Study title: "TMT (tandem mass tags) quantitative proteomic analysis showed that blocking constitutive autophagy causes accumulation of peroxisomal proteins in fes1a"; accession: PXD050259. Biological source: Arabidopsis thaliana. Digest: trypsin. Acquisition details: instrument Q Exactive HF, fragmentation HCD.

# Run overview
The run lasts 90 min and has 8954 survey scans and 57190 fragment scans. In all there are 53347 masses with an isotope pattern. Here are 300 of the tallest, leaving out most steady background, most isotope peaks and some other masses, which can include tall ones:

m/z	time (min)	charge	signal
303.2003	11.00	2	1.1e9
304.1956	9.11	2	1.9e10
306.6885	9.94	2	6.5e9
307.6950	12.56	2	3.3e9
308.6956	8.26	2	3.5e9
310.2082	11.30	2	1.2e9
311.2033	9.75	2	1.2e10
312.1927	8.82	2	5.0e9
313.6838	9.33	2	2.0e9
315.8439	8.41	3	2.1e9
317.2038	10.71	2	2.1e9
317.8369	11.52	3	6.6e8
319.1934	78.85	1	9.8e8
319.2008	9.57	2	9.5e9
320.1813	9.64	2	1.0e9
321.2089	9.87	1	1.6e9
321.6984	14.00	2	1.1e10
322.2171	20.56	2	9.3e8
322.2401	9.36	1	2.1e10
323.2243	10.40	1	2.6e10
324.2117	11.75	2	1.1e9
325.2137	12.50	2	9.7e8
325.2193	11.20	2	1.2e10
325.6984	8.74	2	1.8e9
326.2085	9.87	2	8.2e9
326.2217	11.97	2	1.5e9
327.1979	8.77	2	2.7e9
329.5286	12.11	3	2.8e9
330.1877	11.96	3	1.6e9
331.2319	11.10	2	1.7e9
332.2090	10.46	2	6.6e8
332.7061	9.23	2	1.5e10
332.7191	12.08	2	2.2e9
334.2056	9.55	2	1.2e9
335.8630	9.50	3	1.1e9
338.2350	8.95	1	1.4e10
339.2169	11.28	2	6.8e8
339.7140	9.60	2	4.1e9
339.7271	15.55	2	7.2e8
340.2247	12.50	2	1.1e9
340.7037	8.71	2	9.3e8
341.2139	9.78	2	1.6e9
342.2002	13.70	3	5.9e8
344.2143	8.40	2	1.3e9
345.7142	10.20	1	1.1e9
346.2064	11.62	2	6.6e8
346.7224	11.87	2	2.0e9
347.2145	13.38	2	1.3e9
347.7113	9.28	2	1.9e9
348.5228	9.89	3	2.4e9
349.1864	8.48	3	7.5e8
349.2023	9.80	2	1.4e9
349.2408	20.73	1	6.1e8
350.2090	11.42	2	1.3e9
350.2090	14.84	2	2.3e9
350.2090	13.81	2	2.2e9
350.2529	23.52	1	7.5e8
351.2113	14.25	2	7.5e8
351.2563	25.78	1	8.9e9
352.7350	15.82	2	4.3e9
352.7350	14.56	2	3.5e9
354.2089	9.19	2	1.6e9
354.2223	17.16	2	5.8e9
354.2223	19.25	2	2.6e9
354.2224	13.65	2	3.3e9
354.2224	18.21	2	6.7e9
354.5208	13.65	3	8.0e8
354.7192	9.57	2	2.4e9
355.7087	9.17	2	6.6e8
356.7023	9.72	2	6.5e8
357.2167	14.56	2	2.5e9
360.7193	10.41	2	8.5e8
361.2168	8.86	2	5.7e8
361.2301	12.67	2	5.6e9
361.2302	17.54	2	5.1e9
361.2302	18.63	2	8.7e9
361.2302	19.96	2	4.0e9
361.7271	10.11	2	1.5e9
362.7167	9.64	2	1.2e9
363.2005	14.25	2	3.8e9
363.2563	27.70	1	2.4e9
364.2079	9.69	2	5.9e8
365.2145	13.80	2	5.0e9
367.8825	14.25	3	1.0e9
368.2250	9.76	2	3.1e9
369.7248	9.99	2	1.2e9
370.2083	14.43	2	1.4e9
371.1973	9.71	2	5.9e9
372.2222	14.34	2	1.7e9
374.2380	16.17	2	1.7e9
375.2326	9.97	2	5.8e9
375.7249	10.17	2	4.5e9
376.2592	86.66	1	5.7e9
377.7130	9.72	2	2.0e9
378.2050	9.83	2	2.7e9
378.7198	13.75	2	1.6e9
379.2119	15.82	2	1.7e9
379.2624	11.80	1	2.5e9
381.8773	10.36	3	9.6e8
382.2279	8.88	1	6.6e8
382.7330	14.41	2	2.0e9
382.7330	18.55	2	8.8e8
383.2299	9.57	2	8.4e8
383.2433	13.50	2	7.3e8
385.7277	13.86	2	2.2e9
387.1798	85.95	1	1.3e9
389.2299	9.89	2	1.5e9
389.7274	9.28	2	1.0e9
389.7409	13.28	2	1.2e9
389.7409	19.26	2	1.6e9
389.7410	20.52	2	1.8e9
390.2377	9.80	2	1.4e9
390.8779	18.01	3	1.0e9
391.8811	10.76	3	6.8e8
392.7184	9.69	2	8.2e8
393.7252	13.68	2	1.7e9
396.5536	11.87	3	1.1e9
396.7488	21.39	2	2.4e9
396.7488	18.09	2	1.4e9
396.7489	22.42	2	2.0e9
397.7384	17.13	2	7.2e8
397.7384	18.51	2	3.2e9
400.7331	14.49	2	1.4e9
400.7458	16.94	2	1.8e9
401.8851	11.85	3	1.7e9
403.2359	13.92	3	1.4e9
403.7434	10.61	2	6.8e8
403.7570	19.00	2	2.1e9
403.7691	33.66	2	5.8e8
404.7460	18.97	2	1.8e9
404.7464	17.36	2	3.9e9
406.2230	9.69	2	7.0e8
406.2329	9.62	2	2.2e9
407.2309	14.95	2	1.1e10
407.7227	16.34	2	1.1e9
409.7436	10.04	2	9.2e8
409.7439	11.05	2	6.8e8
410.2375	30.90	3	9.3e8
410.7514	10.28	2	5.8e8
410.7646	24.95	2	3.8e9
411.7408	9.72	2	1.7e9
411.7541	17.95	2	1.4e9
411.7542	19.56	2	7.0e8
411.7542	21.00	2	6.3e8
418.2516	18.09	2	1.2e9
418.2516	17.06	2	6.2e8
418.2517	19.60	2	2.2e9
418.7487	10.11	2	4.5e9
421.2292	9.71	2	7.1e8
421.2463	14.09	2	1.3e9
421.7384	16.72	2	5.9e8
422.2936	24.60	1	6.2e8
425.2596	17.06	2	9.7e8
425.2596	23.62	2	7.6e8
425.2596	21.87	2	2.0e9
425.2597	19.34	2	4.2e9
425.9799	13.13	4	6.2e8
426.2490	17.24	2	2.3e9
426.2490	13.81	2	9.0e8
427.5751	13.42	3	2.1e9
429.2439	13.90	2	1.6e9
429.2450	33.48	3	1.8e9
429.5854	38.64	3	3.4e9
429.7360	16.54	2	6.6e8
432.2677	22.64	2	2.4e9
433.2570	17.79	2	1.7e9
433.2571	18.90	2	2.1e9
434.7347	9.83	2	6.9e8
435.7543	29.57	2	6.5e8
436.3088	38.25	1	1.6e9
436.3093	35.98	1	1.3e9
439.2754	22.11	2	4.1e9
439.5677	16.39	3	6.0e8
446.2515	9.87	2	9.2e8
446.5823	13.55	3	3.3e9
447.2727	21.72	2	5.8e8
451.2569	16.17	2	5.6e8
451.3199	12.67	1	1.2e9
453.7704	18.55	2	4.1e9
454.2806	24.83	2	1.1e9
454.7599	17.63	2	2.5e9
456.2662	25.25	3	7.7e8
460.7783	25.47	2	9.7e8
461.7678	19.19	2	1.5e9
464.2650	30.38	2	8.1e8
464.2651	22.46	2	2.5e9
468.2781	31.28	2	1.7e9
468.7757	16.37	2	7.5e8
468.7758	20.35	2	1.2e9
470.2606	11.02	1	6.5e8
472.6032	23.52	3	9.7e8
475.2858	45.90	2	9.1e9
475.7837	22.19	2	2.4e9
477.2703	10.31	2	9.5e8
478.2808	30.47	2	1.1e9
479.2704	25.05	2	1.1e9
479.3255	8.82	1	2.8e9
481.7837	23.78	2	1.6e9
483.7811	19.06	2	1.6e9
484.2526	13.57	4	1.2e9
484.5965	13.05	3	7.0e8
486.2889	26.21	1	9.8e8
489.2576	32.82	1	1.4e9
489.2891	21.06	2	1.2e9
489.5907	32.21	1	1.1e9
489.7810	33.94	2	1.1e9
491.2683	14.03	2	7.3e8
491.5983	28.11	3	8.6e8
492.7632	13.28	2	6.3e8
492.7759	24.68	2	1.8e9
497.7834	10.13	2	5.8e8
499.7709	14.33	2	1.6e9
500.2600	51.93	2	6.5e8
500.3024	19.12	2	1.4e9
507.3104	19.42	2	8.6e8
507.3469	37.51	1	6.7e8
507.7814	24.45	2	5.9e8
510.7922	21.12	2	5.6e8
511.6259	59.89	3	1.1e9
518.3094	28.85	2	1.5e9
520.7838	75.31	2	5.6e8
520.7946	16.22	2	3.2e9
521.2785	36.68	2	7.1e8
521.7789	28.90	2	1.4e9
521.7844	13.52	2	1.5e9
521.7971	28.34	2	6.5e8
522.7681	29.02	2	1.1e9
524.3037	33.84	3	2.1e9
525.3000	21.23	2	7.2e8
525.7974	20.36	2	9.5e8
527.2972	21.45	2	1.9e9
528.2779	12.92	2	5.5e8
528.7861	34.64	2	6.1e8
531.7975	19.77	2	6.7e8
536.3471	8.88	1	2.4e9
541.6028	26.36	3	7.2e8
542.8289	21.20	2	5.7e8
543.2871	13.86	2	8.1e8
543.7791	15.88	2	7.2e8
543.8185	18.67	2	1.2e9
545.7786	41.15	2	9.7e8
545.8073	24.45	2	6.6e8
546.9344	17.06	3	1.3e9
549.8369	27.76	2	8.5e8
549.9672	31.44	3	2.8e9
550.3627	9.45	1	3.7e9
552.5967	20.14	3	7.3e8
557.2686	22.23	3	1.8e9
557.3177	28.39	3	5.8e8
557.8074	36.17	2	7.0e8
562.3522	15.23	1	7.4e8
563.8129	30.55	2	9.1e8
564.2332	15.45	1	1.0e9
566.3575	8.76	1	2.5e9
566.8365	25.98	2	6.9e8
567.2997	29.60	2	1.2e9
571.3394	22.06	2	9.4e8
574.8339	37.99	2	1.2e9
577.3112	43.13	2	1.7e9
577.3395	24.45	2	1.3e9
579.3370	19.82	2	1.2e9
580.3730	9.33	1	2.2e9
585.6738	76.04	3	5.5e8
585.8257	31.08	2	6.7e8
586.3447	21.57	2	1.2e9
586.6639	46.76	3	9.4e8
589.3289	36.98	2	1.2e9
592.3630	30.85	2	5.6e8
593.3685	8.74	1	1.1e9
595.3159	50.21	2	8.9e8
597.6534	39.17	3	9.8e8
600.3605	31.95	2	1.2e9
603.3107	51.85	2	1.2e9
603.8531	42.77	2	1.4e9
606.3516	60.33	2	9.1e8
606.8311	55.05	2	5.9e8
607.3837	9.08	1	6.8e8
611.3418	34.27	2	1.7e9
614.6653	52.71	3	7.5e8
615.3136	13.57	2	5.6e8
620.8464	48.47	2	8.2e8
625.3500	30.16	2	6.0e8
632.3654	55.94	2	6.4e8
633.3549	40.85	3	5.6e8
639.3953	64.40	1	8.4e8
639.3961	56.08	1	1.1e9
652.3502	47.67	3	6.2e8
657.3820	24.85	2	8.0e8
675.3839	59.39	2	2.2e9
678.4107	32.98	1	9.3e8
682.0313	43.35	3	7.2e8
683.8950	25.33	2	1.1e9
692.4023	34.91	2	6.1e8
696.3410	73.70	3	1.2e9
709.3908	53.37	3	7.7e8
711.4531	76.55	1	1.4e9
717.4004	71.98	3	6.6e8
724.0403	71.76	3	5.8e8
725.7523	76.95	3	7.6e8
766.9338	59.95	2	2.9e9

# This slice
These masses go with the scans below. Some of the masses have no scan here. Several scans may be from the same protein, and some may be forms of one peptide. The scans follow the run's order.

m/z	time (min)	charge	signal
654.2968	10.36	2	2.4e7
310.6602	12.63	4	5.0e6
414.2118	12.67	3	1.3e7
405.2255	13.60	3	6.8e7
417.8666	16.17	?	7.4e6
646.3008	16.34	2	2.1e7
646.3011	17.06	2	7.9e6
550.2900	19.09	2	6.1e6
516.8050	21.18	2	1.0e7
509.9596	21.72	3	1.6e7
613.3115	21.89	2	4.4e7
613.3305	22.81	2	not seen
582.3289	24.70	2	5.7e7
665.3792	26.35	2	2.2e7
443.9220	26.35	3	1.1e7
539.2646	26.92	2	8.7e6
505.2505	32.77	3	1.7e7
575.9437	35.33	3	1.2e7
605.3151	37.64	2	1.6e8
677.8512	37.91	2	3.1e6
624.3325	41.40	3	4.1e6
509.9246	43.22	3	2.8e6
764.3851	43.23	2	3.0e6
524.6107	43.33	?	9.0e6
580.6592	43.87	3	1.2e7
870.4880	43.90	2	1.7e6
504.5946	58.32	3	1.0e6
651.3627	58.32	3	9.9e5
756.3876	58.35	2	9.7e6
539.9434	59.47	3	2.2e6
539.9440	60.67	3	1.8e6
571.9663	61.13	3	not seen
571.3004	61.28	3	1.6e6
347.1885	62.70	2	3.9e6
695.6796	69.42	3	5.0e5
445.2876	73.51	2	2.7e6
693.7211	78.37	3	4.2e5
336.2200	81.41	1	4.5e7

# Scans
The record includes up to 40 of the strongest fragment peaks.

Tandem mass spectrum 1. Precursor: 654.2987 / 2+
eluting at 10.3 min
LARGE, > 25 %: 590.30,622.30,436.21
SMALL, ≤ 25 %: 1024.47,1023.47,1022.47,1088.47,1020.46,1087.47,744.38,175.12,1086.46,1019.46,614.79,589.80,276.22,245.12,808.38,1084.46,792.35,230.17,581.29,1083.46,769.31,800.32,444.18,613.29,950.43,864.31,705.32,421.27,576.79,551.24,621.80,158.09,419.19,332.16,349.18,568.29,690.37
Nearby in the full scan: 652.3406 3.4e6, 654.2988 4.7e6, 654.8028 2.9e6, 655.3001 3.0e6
Fragment assignments:
y1	175.12
y3	349.18
y4	436.21
y5	551.24
y7	769.31
y1-17	158.09
y2-17	245.12
y3-17	332.16
y4-17	419.19
y7-64	705.32
y8-64	792.35
b5-64	808.38
p-64^2	622.30
Peptide matches:
* [TMTpro]-M[Oxidation]SAM[Oxidation]DSSSR - 99%

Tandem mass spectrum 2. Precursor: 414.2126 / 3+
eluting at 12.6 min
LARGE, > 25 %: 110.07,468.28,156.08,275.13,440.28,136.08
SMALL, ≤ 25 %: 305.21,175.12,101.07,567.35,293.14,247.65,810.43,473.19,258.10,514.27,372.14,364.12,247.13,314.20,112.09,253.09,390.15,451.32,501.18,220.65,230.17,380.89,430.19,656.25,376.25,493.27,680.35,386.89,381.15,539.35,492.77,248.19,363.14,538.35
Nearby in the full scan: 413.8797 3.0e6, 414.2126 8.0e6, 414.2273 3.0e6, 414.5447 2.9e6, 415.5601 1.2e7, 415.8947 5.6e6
Fragment assignments:
y1	156.08
y2	293.14
y3	430.19
b1	468.28
b2	567.35
b4	810.43
y2-18	275.13
y5-17	656.25
a1	440.28
a2	539.35
int. DH	253.09
int. QDH	381.15
int. DHH	390.15
immonium Q	101.07
immonium H	110.07
immonium Y	136.08
intact tag	305.21
Peptide matches:
* [TMTpro]-YVQDHHH picked at isotope +1 - 98%

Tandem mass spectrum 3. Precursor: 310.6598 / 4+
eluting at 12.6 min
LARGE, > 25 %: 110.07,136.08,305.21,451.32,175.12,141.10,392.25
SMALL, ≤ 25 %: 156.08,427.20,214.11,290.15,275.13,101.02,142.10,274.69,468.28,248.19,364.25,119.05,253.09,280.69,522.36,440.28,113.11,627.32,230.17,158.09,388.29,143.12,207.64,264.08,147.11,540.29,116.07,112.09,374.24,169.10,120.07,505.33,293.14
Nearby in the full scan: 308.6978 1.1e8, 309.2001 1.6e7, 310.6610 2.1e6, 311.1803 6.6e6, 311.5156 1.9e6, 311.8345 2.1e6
Fragment assignments:
y1	156.08
y2	293.14
b1	468.28
y2-18	275.13
a1	440.28
immonium H	110.07
immonium Y	136.08
intact tag	305.21
Peptide matches:
* [TMTpro]-YVQDHHH - 90%

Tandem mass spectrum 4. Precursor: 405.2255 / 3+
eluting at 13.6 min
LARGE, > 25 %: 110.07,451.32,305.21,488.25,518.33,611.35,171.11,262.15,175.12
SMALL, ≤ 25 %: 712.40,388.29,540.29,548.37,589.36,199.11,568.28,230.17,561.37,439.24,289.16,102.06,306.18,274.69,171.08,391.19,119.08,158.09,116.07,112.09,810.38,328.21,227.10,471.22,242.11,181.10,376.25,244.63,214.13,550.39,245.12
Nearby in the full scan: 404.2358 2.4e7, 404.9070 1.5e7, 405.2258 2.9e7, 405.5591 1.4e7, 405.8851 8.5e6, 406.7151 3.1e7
Fragment assignments:
y1	175.12
y2	262.15
y3	391.19
y4	488.25
y4^2	244.63
y7	810.38
b2	518.33
b3	589.36
y1-17	158.09
y2-17	245.12
y4-17	471.22
a3	561.37
int. PE-28	199.11
int. PE	227.10
immonium E	102.06
immonium H	110.07
immonium R-17	112.09
intact tag	305.21
Peptide matches:
* [TMTpro]-VNAHPESR - 99%

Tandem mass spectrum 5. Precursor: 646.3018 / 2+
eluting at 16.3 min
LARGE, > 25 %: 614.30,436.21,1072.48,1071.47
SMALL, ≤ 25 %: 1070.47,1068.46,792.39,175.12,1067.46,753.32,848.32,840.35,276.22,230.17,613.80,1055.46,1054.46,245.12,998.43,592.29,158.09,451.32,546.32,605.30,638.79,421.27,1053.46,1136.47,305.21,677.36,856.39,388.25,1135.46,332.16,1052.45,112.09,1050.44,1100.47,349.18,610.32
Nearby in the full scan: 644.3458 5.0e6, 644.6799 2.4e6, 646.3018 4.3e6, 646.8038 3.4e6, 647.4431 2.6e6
Compared with scan 1, the neutral mass is about 15.99 Da lighter. Shared peaks include scan 1's y1, y3 and y4. Shifted by that mass: that scan's y7 to 753.32.
Fragment assignments:
y1	175.12
y3	349.18
y4	436.21
y7	753.32
y8	840.35
b3	610.32
b5	856.39
y1-17	158.09
y2-17	245.12
y3-17	332.16
b3-64	546.32
b4-64	677.36
b5-64	792.39
p-64^2	614.30
immonium R-17	112.09
intact tag	305.21
Peptide matches:
* [TMTpro]-M[Oxidation]SAMDSSSR - 99%

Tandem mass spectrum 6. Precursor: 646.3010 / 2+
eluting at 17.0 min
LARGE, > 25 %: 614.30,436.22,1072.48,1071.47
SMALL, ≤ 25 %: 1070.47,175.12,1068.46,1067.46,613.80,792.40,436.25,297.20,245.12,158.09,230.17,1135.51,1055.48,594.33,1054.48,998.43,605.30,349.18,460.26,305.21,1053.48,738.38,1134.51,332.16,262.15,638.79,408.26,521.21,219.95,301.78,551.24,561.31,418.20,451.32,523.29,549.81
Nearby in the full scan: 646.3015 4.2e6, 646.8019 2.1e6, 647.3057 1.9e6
The same precursor as scan 5. A modification may sit on another residue here, which would move the fragments between the two sites. The peaks in common include scan 5's y1, y3 and y4.
Fragment assignments:
y1	175.12
y2	262.15
y3	349.18
y4	436.22
y5	551.24
b1	436.25
b2	523.29
b3	594.33
y1-17	158.09
y2-17	245.12
y3-17	332.16
y4-18	418.20
a1	408.26
p-64^2	614.30
intact tag	305.21
Peptide matches:
* [TMTpro]-MSAM[Oxidation]DSSSR - 99%

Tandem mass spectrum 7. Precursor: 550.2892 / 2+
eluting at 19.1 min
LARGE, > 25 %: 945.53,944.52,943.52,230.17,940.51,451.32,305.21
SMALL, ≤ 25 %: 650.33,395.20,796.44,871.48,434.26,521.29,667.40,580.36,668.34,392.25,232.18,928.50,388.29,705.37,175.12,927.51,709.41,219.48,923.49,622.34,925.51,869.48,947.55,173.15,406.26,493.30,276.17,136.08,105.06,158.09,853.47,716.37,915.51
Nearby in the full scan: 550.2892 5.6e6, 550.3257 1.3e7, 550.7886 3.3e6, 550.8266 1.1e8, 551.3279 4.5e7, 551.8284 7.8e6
Fragment assignments:
y1	175.12
y3	395.20
b1	406.26
b2	493.30
b4	705.37
y1-17	158.09
immonium Y	136.08
intact tag	305.21
Peptide matches:
* [TMTpro]-TSPDYGR - 90%

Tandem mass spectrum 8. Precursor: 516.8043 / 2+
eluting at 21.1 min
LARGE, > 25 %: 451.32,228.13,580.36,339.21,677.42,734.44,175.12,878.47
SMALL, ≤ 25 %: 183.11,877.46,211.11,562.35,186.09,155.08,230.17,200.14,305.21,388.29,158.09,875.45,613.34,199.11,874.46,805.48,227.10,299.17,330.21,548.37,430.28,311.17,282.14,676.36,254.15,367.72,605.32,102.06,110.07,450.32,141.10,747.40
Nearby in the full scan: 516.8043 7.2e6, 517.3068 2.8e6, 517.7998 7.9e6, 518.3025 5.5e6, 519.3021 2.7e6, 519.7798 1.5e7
Fragment assignments:
y1	451.32
y2	580.36
y3	677.42
y4	734.44
y4^2	367.72
y5	805.48
b2	228.13
b3	299.17
y2-18	562.35
b2-17	211.11
b3-17	282.14
a2	200.14
int. GP	155.08
int. NA-28	158.09
int. NA	186.09
int. PE-28	199.11
int. PE	227.10
immonium E	102.06
intact tag	305.21
Peptide matches:
* LNAGPEK[TMTpro] - 99%

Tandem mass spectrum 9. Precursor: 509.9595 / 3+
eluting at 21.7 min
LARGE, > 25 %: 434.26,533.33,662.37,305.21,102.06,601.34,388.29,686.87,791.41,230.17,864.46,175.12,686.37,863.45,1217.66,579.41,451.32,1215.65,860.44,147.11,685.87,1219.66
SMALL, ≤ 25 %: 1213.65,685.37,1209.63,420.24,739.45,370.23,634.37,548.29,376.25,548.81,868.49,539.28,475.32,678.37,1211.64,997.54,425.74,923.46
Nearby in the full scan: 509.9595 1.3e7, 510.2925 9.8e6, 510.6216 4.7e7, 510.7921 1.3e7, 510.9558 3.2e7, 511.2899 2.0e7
Fragment assignments:
y1	451.32
b1	376.25
b2	475.32
b7^2	539.28
immonium E	102.06
intact tag	305.21
Peptide matches:
* [TMTpro]-AVSERDDK[TMTpro] - 45%

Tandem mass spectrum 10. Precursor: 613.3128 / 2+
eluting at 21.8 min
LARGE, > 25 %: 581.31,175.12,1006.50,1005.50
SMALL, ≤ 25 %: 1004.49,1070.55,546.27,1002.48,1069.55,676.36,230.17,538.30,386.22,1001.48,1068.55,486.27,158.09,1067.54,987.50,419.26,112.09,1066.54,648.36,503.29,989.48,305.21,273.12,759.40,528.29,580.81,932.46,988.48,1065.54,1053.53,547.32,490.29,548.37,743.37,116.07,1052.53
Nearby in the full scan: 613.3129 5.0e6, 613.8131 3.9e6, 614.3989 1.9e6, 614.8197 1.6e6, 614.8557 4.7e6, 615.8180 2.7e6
Fragment assignments:
y1	175.12
b1	419.26
b2	490.29
b3	547.32
b4	676.36
y1-17	158.09
y2-17	273.12
y4-64	486.27
y7-64	743.37
b5-64	759.40
b7-64	987.50
a4	648.36
p-64^2	581.31
immonium R-17	112.09
intact tag	305.21
Peptide matches:
* [TMTpro]-NAGEM[Oxidation]LDR - 99%

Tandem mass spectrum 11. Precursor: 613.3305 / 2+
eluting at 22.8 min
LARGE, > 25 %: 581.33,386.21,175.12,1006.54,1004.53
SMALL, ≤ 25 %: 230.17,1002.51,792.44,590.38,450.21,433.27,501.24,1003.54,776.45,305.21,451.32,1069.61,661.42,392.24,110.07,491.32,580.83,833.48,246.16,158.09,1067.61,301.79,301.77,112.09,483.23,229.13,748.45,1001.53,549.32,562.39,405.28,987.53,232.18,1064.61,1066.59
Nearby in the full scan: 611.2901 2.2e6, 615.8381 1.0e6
Fragment assignments:
y1	175.12
y2	246.16
y4	450.21
b1	392.24
b2	491.32
b3	590.38
b4	661.42
b5	776.45
b6	833.48
y1-17	158.09
y2-17	229.13
y4-64	386.21
y5-64	501.24
a3	562.39
a5	748.45
p-64^2	581.33
immonium R-17	112.09
intact tag	305.21
Peptide matches:
* [TMTpro]-SVVAN[Deamidated]GM[Oxidation]AR - 99%

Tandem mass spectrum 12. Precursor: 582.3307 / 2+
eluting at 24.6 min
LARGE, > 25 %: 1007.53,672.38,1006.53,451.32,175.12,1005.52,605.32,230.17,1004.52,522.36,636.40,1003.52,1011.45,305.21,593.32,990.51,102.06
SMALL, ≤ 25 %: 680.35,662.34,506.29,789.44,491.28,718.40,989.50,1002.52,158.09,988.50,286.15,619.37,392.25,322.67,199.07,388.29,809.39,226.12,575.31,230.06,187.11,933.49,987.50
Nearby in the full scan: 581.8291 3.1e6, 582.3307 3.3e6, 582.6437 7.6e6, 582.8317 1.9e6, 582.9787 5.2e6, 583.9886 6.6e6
Fragment assignments:
y1	175.12
y6	672.38
b2	491.28
b3	605.32
b4	718.40
b5	789.44
y1-17	158.09
y2-17	286.15
intact tag	305.21
Peptide matches:
* [TMTpro]-ADNLAAQR picked at isotope +1 - 98%

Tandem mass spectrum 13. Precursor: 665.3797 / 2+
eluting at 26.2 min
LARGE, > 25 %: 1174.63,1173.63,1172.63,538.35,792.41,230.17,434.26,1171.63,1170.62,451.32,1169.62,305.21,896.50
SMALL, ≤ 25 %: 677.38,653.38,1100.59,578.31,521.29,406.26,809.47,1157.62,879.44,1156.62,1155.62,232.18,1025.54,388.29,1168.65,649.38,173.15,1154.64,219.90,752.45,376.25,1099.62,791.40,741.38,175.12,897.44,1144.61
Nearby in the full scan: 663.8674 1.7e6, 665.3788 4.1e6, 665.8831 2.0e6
Fragment assignments:
y1	451.32
y2	538.35
y3	653.38
y4	752.45
y5	809.47
y6	896.50
b1	434.26
b2	521.29
b3	578.31
b4	677.38
b5	792.41
b6	879.44
a1	406.26
a4	649.38
intact tag	305.21
Peptide matches:
* [TMTpro]-ESGVDSK[TMTpro] - 99%

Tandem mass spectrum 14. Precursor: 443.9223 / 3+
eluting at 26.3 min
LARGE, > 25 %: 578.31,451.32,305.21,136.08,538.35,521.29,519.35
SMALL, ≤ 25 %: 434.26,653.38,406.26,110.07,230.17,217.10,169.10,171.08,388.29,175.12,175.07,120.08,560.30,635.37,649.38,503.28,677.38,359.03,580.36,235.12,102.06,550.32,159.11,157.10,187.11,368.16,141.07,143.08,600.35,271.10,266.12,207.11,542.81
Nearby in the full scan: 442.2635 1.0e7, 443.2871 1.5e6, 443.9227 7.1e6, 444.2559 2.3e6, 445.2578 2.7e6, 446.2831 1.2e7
Same neutral mass as scan 13, at another charge and at about the same time. The peaks in common include that scan's b1, b2, b3, b4, y1, y2 and y3.
Fragment assignments:
y1	451.32
y2	538.35
y3	653.38
b1	434.26
b2	521.29
b3	578.31
b4	677.38
y3-18	635.37
b2-18	503.28
b3-18	560.30
a1	406.26
a3	550.32
a4	649.38
int. GV	157.10
immonium E	102.06
intact tag	305.21
Peptide matches:
* [TMTpro]-ESGVDSK[TMTpro] - 99%

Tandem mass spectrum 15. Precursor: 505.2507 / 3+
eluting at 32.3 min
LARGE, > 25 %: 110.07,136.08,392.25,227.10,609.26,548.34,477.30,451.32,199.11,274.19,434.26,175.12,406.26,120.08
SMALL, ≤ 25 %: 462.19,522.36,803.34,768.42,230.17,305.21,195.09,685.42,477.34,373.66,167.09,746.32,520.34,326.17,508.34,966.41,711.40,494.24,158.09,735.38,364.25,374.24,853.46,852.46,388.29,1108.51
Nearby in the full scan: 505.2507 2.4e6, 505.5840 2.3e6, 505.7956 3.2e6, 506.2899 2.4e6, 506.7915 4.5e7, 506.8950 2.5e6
Fragment assignments:
y4	462.19
y5	609.26
y6	746.32
y6^2	373.66
y7	803.34
y8	966.41
b1	406.26
b2	477.30
b3	548.34
b4	711.40
b5	768.42
a3	520.34
int. GH-28	167.09
int. GH	195.09
immonium H	110.07
immonium F	120.08
immonium Y	136.08
intact tag	305.21
Peptide matches:
* [TMTpro]-TAAYGHFGRDD - 99%

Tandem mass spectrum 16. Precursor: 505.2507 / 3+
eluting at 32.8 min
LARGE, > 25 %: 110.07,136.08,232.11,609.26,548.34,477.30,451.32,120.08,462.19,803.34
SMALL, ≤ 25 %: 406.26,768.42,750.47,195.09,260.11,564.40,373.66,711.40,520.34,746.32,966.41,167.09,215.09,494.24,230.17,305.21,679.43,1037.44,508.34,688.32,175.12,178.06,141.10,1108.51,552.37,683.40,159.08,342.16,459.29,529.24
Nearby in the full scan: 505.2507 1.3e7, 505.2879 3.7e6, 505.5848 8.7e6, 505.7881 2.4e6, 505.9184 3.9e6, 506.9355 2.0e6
Same precursor as scan 15. Shared peaks include that scan's b4, b5, y4, y5, y6, y6^2, y7 and y8.
Fragment assignments:
y4	462.19
y5	609.26
y6	746.32
y6^2	373.66
y7	803.34
y8	966.41
y9	1037.44
b1	406.26
b2	477.30
b3	548.34
b4	711.40
b5	768.42
b2-18	459.29
a3	520.34
a4	683.40
int. GH-28	167.09
int. GH	195.09
int. GHF	342.16
immonium H	110.07
immonium F	120.08
immonium Y	136.08
intact tag	305.21
Peptide matches:
* [TMTpro]-TAAYGHFGRDD - 99%

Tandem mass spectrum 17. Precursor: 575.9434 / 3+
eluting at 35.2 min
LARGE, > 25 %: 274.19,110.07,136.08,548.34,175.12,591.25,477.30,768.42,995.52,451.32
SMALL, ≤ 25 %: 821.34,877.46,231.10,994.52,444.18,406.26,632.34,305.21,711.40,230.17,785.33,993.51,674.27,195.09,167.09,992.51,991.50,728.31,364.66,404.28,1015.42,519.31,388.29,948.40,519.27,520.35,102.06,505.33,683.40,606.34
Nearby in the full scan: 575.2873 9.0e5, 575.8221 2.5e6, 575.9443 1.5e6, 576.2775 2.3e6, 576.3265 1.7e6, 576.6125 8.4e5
Compared with scan 15, this peptide measures about 212.08 Da heavier. Shared peaks include scan 15's b1, b2, b3, b4 and b5. Shifted by that mass: scan 15's y4 to 674.27 (y6 here), y5 to 821.34 (y7 here), y7 to 1015.42 (y9 here).
Fragment assignments:
y2	231.10
y6	674.27
y7	821.34
y9	1015.42
b1	406.26
b2	477.30
b3	548.34
b4	711.40
b5	768.42
a3	520.35
a4	683.40
int. GH-28	167.09
int. GH	195.09
int. GRDD	444.18
immonium H	110.07
immonium Y	136.08
intact tag	305.21
Peptide matches:
* [TMTpro]-TAAYGHFGRDDPD - 99%

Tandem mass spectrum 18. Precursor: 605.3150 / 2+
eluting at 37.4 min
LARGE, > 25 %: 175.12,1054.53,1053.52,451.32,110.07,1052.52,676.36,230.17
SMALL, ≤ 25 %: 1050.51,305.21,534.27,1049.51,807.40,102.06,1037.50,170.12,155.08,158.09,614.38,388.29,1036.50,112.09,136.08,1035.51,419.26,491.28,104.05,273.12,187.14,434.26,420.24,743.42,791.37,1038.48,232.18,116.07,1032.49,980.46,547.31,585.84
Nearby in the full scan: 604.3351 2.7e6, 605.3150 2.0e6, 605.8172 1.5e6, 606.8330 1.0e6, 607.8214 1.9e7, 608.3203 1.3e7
Relative to scan 10, the neutral mass is about 16.00 Da lighter. Shared peaks include that scan's b1, b3, b4 and y1.
Fragment assignments:
y1	175.12
y4	534.27
y7	791.37
b1	419.26
b3	547.31
b4	676.36
b5	807.40
b7	1035.51
y1-17	158.09
y2-17	273.12
immonium E	102.06
immonium M	104.05
immonium R-17	112.09
intact tag	305.21
Peptide matches:
* [TMTpro]-NAGEMLDR - 99%

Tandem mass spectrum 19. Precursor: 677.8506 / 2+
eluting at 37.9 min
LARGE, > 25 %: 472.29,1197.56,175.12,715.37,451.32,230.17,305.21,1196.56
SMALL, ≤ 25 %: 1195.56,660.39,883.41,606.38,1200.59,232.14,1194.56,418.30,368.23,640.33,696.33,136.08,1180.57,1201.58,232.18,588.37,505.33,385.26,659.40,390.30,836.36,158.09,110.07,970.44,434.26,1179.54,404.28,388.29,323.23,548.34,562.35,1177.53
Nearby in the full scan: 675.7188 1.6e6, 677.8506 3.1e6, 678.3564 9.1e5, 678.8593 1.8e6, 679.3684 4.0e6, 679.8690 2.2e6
Fragment assignments:
y1	175.12
y3	385.26
y4	472.29
y7	715.37
b3	640.33
b6	883.41
b7	970.44
y1-17	158.09
y3-17	368.23
immonium Y	136.08
intact tag	305.21
Peptide matches:
* [TMTpro]-GYDGADSPIR - 45%
* [TMTpro]-GYDGADSPLR - 45%
Mass alone cannot separate the I and L versions.

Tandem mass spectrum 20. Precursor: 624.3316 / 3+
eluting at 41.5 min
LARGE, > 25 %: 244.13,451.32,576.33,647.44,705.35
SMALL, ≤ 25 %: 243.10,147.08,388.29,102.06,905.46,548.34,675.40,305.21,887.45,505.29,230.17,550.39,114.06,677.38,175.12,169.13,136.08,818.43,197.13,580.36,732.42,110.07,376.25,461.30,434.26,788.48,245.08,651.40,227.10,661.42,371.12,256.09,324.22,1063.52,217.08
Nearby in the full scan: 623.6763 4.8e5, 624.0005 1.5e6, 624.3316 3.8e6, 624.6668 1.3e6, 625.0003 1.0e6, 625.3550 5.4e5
Fragment assignments:
y1	451.32
y2	550.39
y3	647.44
y3^2	324.22
b1	376.25
b2	505.29
b3	576.33
b4	675.40
b5	732.42
b8	1063.52
y5-17	905.46
a3	548.34
immonium E	102.06
intact tag	305.21
Peptide matches:
* [TMTpro]-AEAVGTDDC[Carbamidomethyl]PVK[TMTpro] picked at isotope +1 - 99%

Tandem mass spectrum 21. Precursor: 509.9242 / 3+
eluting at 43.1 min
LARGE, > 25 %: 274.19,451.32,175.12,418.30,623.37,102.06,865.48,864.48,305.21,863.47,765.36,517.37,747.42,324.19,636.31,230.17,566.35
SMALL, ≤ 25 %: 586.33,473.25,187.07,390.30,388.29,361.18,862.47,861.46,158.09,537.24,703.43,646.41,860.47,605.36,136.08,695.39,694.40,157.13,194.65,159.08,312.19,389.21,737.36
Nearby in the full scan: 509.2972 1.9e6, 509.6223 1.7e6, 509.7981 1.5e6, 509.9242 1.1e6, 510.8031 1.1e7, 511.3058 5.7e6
Fragment assignments:
y1	175.12
y4	537.24
b3	636.31
b4	765.36
y1-17	158.09
y4-64	473.25
y5-64	586.33
a4	737.36
immonium E	102.06
intact tag	305.21
Peptide matches:
* [TMTpro]-TDDELLQM[Oxidation]SR - 90%

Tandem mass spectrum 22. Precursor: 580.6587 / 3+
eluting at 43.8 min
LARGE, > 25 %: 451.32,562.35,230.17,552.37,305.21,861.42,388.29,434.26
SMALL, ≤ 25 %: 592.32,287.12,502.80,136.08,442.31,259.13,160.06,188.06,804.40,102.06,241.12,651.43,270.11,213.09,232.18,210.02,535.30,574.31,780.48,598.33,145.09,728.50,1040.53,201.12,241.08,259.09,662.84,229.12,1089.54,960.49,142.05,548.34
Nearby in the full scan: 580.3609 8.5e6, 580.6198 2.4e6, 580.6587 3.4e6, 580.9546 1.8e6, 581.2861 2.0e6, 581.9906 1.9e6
Fragment assignments:
y1	451.32
y2	552.37
y3	651.43
y4	780.48
b1	434.26
b2	535.30
b3	592.32
b5	804.40
b6	861.42
b7	960.49
b8	1089.54
b3-18	574.31
int. GPD	270.11
immonium E	102.06
intact tag	305.21
Peptide matches:
* [TMTpro]-ETGPDGVEVTK[TMTpro] - 99%

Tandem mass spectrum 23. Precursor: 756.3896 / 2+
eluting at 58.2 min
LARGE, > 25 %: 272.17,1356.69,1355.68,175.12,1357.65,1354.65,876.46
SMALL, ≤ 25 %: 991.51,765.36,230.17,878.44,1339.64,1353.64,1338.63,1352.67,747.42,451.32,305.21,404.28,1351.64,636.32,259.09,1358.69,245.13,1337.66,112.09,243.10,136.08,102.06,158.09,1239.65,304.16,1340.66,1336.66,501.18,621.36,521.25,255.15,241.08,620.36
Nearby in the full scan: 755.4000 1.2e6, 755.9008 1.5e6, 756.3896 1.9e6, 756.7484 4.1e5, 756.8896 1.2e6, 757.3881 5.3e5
Compared with scan 21, this peptide measures about 15.99 Da lighter. The peaks in common include that scan's b3, b4 and y1. Shifted by that mass: that scan's y4 to 521.25.
Fragment assignments:
y1	175.12
y4	521.25
y6	747.42
y7	876.46
b3	636.32
b4	765.36
b5	878.44
b9	1337.66
y1-17	158.09
y2-17	245.13
immonium E	102.06
immonium R-17	112.09
intact tag	305.21
Peptide matches:
* [TMTpro]-TDDELLQMSR - 99%

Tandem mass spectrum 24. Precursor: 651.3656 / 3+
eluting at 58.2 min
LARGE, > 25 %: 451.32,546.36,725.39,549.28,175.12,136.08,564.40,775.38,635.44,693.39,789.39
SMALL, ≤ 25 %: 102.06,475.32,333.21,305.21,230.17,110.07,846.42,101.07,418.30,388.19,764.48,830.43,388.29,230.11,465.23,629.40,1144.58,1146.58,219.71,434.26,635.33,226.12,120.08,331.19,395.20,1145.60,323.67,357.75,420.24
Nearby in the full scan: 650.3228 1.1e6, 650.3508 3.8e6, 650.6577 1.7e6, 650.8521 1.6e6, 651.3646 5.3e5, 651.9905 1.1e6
Fragment assignments:
y1	451.32
y2	564.40
y3	635.44
y4	764.48
b1	434.26
b2	549.28
b4	775.38
b5	846.42
immonium Q	101.07
immonium E	102.06
intact tag	305.21
Peptide matches:
* [TMTpro]-EDPEATQIEAIK[TMTpro] - 99%

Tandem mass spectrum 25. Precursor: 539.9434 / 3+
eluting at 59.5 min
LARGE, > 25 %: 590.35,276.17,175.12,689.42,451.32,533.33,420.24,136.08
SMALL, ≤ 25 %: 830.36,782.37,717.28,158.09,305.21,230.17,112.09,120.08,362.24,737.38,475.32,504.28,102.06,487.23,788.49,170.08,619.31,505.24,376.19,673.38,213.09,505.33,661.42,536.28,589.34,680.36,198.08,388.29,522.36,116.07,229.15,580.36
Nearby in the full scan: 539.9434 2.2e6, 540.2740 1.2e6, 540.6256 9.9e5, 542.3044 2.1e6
Fragment assignments:
y1	175.12
y2	276.17
y4	504.28
y5	619.31
y6	782.37
b1	420.24
b2	533.33
b3	680.36
b4	737.38
y1-17	158.09
b4-64	673.38
a2	505.33
immonium R-17	112.09
immonium Y	136.08
intact tag	305.21
Peptide matches:
* [TMTpro]-DIM[Oxidation]GVYDLDTR - 99%

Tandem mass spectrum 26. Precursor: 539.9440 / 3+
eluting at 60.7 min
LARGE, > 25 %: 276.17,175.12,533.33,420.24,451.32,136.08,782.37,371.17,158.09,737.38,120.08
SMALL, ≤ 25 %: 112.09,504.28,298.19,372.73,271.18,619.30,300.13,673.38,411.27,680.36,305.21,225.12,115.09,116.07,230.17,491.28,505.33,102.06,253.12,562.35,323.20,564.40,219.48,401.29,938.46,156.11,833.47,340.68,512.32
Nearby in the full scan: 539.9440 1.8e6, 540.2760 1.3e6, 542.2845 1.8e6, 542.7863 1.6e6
Same precursor as scan 25. Shared peaks include that scan's b2, b3, b4, y1, y2, y4, y5 and y6.
Fragment assignments:
y1	175.12
y2	276.17
y4	504.28
y5	619.30
y6	782.37
y8	938.46
b1	420.24
b2	533.33
b3	680.36
b4	737.38
y1-17	158.09
b4-64	673.38
a2	505.33
immonium R-17	112.09
immonium Y	136.08
intact tag	305.21
Peptide matches:
* [TMTpro]-DIM[Oxidation]GVYDLDTR - 99%

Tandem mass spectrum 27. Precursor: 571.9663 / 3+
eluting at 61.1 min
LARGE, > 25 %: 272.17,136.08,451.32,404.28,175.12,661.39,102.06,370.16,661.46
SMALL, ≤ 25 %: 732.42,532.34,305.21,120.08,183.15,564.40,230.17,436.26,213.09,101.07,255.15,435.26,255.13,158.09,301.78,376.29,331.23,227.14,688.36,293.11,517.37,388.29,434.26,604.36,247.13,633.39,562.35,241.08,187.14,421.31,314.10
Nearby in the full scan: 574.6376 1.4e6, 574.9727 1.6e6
Fragment assignments:
y1	175.12
y2	272.17
y6	688.36
b1	404.28
b2	532.34
b3	661.39
b4	732.42
y1-17	158.09
y2-17	255.15
a1	376.29
a3	633.39
int. DP	213.09
int. YE	293.11
immonium Q	101.07
immonium E	102.06
immonium Y	136.08
intact tag	305.21
Peptide matches:
* [TMTpro]-VQEAYETLSDPR picked at isotope +2 - 99%

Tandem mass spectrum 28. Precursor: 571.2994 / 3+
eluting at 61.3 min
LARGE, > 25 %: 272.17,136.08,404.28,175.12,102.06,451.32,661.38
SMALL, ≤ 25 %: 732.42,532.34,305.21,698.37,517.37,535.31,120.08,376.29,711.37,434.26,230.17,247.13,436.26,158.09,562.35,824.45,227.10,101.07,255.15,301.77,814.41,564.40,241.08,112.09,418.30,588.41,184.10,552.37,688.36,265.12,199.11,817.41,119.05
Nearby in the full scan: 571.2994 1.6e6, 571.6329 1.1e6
Fragment assignments:
y1	175.12
y2	272.17
y6	688.36
y7	817.41
b1	404.28
b2	532.34
b3	661.38
b4	732.42
y1-17	158.09
y2-17	255.15
a1	376.29
immonium Q	101.07
immonium E	102.06
immonium R-17	112.09
immonium Y	136.08
intact tag	305.21
Peptide matches:
* [TMTpro]-VQEAYETLSDPR - 99%

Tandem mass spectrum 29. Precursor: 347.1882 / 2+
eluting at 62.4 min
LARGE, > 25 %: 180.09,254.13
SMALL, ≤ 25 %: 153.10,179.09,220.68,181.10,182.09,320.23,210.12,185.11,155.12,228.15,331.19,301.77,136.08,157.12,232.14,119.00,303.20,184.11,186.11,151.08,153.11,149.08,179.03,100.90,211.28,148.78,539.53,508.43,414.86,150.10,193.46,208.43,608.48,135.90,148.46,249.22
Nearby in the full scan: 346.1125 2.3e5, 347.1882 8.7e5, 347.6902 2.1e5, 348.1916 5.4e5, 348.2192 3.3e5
Fragment assignments: nothing assigned
Peptide matches: no confident match

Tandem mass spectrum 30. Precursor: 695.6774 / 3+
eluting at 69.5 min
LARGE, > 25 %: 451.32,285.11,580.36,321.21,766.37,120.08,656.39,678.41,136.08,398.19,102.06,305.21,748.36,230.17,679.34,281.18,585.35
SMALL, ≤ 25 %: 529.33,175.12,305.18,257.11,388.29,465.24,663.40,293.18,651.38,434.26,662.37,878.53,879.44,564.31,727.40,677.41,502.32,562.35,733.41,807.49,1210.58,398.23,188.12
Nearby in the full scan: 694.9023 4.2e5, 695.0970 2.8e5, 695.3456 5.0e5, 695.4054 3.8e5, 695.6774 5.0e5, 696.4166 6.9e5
Fragment assignments:
y1	451.32
y2	580.36
y3	727.40
b1	465.24
b2	564.31
b3	679.34
b4	766.37
y2-18	562.35
b4-18	748.36
immonium E	102.06
immonium F	120.08
intact tag	305.21
Peptide matches:
* [TMTpro]-C[Carbamidomethyl]VDSIESDFM[Oxidation]EK[TMTpro] picked at isotope +1 - 99%

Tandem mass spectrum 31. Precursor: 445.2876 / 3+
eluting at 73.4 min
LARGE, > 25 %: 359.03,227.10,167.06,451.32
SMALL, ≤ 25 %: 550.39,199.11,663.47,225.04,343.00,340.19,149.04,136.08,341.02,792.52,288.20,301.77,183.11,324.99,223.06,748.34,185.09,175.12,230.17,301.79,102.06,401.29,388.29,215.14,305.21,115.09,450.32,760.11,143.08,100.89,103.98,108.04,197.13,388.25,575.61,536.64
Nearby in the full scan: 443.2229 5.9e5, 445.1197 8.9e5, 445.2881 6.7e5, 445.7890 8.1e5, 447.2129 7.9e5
Fragment assignments: nothing assigned
Peptide matches: no reliable match

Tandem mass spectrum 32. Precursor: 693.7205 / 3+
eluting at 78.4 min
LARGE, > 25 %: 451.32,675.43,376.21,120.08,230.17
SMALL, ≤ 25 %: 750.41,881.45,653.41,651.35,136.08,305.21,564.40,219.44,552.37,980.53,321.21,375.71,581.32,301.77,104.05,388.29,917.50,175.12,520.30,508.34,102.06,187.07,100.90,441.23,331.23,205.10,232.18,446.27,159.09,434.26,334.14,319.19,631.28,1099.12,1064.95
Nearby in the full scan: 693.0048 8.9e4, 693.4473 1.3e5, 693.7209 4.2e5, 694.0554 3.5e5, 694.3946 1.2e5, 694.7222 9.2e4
Fragment assignments:
y1	451.32
y2	552.37
y3	653.41
b2	520.30
b3	651.35
b4	750.41
b5	881.45
int. GE	187.07
int. FG	205.10
int. FGE	334.14
immonium E	102.06
immonium M	104.05
immonium F	120.08
intact tag	305.21
Peptide matches:
* [TMTpro]-TNMVMVFGEITTK[TMTpro] - 99%

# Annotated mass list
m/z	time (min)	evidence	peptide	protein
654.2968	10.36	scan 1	[TMTpro]-M[Oxidation]SAM[Oxidation]DSSSR	ATPC
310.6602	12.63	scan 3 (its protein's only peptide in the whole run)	[TMTpro]-YVQDHHH	At3g03070 (rests on one peptide)
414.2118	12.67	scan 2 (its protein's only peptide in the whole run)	[TMTpro]-YVQDHHH picked at isotope +1	At3g03070 (rests on one peptide)
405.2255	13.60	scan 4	[TMTpro]-VNAHPESR	AHASS1
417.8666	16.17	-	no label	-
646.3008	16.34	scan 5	[TMTpro]-M[Oxidation]SAMDSSSR	ATPC
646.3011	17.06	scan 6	[TMTpro]-MSAM[Oxidation]DSSSR	ATPC
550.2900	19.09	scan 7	[TMTpro]-TSPDYGR	RS41 (or a close relative)
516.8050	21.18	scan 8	LNAGPEK[TMTpro]	ATPC
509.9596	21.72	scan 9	[TMTpro]-AVSERDDK[TMTpro] (only a guess)	EIF2A, if the peptide is right
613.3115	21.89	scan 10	[TMTpro]-NAGEM[Oxidation]LDR	ATPC
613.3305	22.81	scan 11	[TMTpro]-SVVAN[Deamidated]GM[Oxidation]AR	SAM1 (or a close relative)
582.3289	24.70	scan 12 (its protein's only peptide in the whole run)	[TMTpro]-ADNLAAQR picked at isotope +1	BGLU44 (rests on one peptide)
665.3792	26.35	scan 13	[TMTpro]-ESGVDSK[TMTpro]	AHASS1
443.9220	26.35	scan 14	[TMTpro]-ESGVDSK[TMTpro]	AHASS1
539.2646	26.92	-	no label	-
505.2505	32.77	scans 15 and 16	[TMTpro]-TAAYGHFGRDD	SAM1 (or a close relative)
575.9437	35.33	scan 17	[TMTpro]-TAAYGHFGRDDPD	SAM1 (or a close relative)
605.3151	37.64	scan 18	[TMTpro]-NAGEMLDR	ATPC
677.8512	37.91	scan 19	[TMTpro]-GYDGADSPIR (I or L uncertain)	RS41
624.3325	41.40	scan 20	[TMTpro]-AEAVGTDDC[Carbamidomethyl]PVK[TMTpro] picked at isotope +1	EIF2A
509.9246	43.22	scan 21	[TMTpro]-TDDELLQM[Oxidation]SR	CARA
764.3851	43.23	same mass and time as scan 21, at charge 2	[TMTpro]-TDDELLQM[Oxidation]SR	CARA
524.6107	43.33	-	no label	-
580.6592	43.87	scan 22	[TMTpro]-ETGPDGVEVTK[TMTpro]	EIF2A
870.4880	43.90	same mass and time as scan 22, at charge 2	[TMTpro]-ETGPDGVEVTK[TMTpro]	EIF2A
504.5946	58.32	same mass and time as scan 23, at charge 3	[TMTpro]-TDDELLQMSR	CARA
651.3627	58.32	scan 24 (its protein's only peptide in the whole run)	[TMTpro]-EDPEATQIEAIK[TMTpro]	SIS8 (rests on one peptide)
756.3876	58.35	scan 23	[TMTpro]-TDDELLQMSR	CARA
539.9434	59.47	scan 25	[TMTpro]-DIM[Oxidation]GVYDLDTR	CARA
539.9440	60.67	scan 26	[TMTpro]-DIM[Oxidation]GVYDLDTR	CARA
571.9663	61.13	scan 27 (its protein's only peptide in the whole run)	[TMTpro]-VQEAYETLSDPR picked at isotope +2	ATJ20 (rests on one peptide)
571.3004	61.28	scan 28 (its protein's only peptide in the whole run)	[TMTpro]-VQEAYETLSDPR	ATJ20 (rests on one peptide)
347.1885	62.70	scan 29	no label	-
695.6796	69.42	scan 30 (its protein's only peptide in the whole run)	[TMTpro]-C[Carbamidomethyl]VDSIESDFM[Oxidation]EK[TMTpro] picked at isotope +1	SEC15B (rests on one peptide)
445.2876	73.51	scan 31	no label	-
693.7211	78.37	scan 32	[TMTpro]-TNMVMVFGEITTK[TMTpro]	SAM1 (or a close relative)
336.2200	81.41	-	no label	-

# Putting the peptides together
- Scans 1, 5, 6, 8, 10 and 18: 3 peptides of ATP synthase subunit gamma, mitochondrial (ATPC, Q96250). These scans cover residues 134-140 and 278-294 of its 325 residues.
- Scans 4, 13 and 14: 2 peptides of Acetolactate synthase small subunit 1, chloroplastic (AHASS1, Q93YZ7). These scans cover residues 173-180 and 474-480 of its 491 residues.
- Scans 7 and 19: 2 peptides of Serine/arginine-rich splicing factor RS41 (RS41, P92966). These scans cover residues 219-225 and 336-345 of its 356 residues. 1 of the peptides could also come from a close relative.
- Scans 11, 15, 16, 17 and 32: 4 peptides of S-adenosylmethionine synthase 1 (SAM1, P23686). These scans cover residues 48-60, 292-300 and 365-377 of its 393 residues. Each could also come from a close relative.
- Scans 20 and 22: 2 peptides of Eukaryotic translation initiation factor 2 subunit alpha (EIF2A, Q9FE78). These scans cover residues 169-179 and 231-242 of its 344 residues. Scan 9 may belong here too.
- Scans 21, 23, 25 and 26: 2 peptides of Carbamoyl phosphate synthase small chain, chloroplastic (CARA, Q9LVW7). These scans cover residues 159-169 and 192-201 of its 430 residues.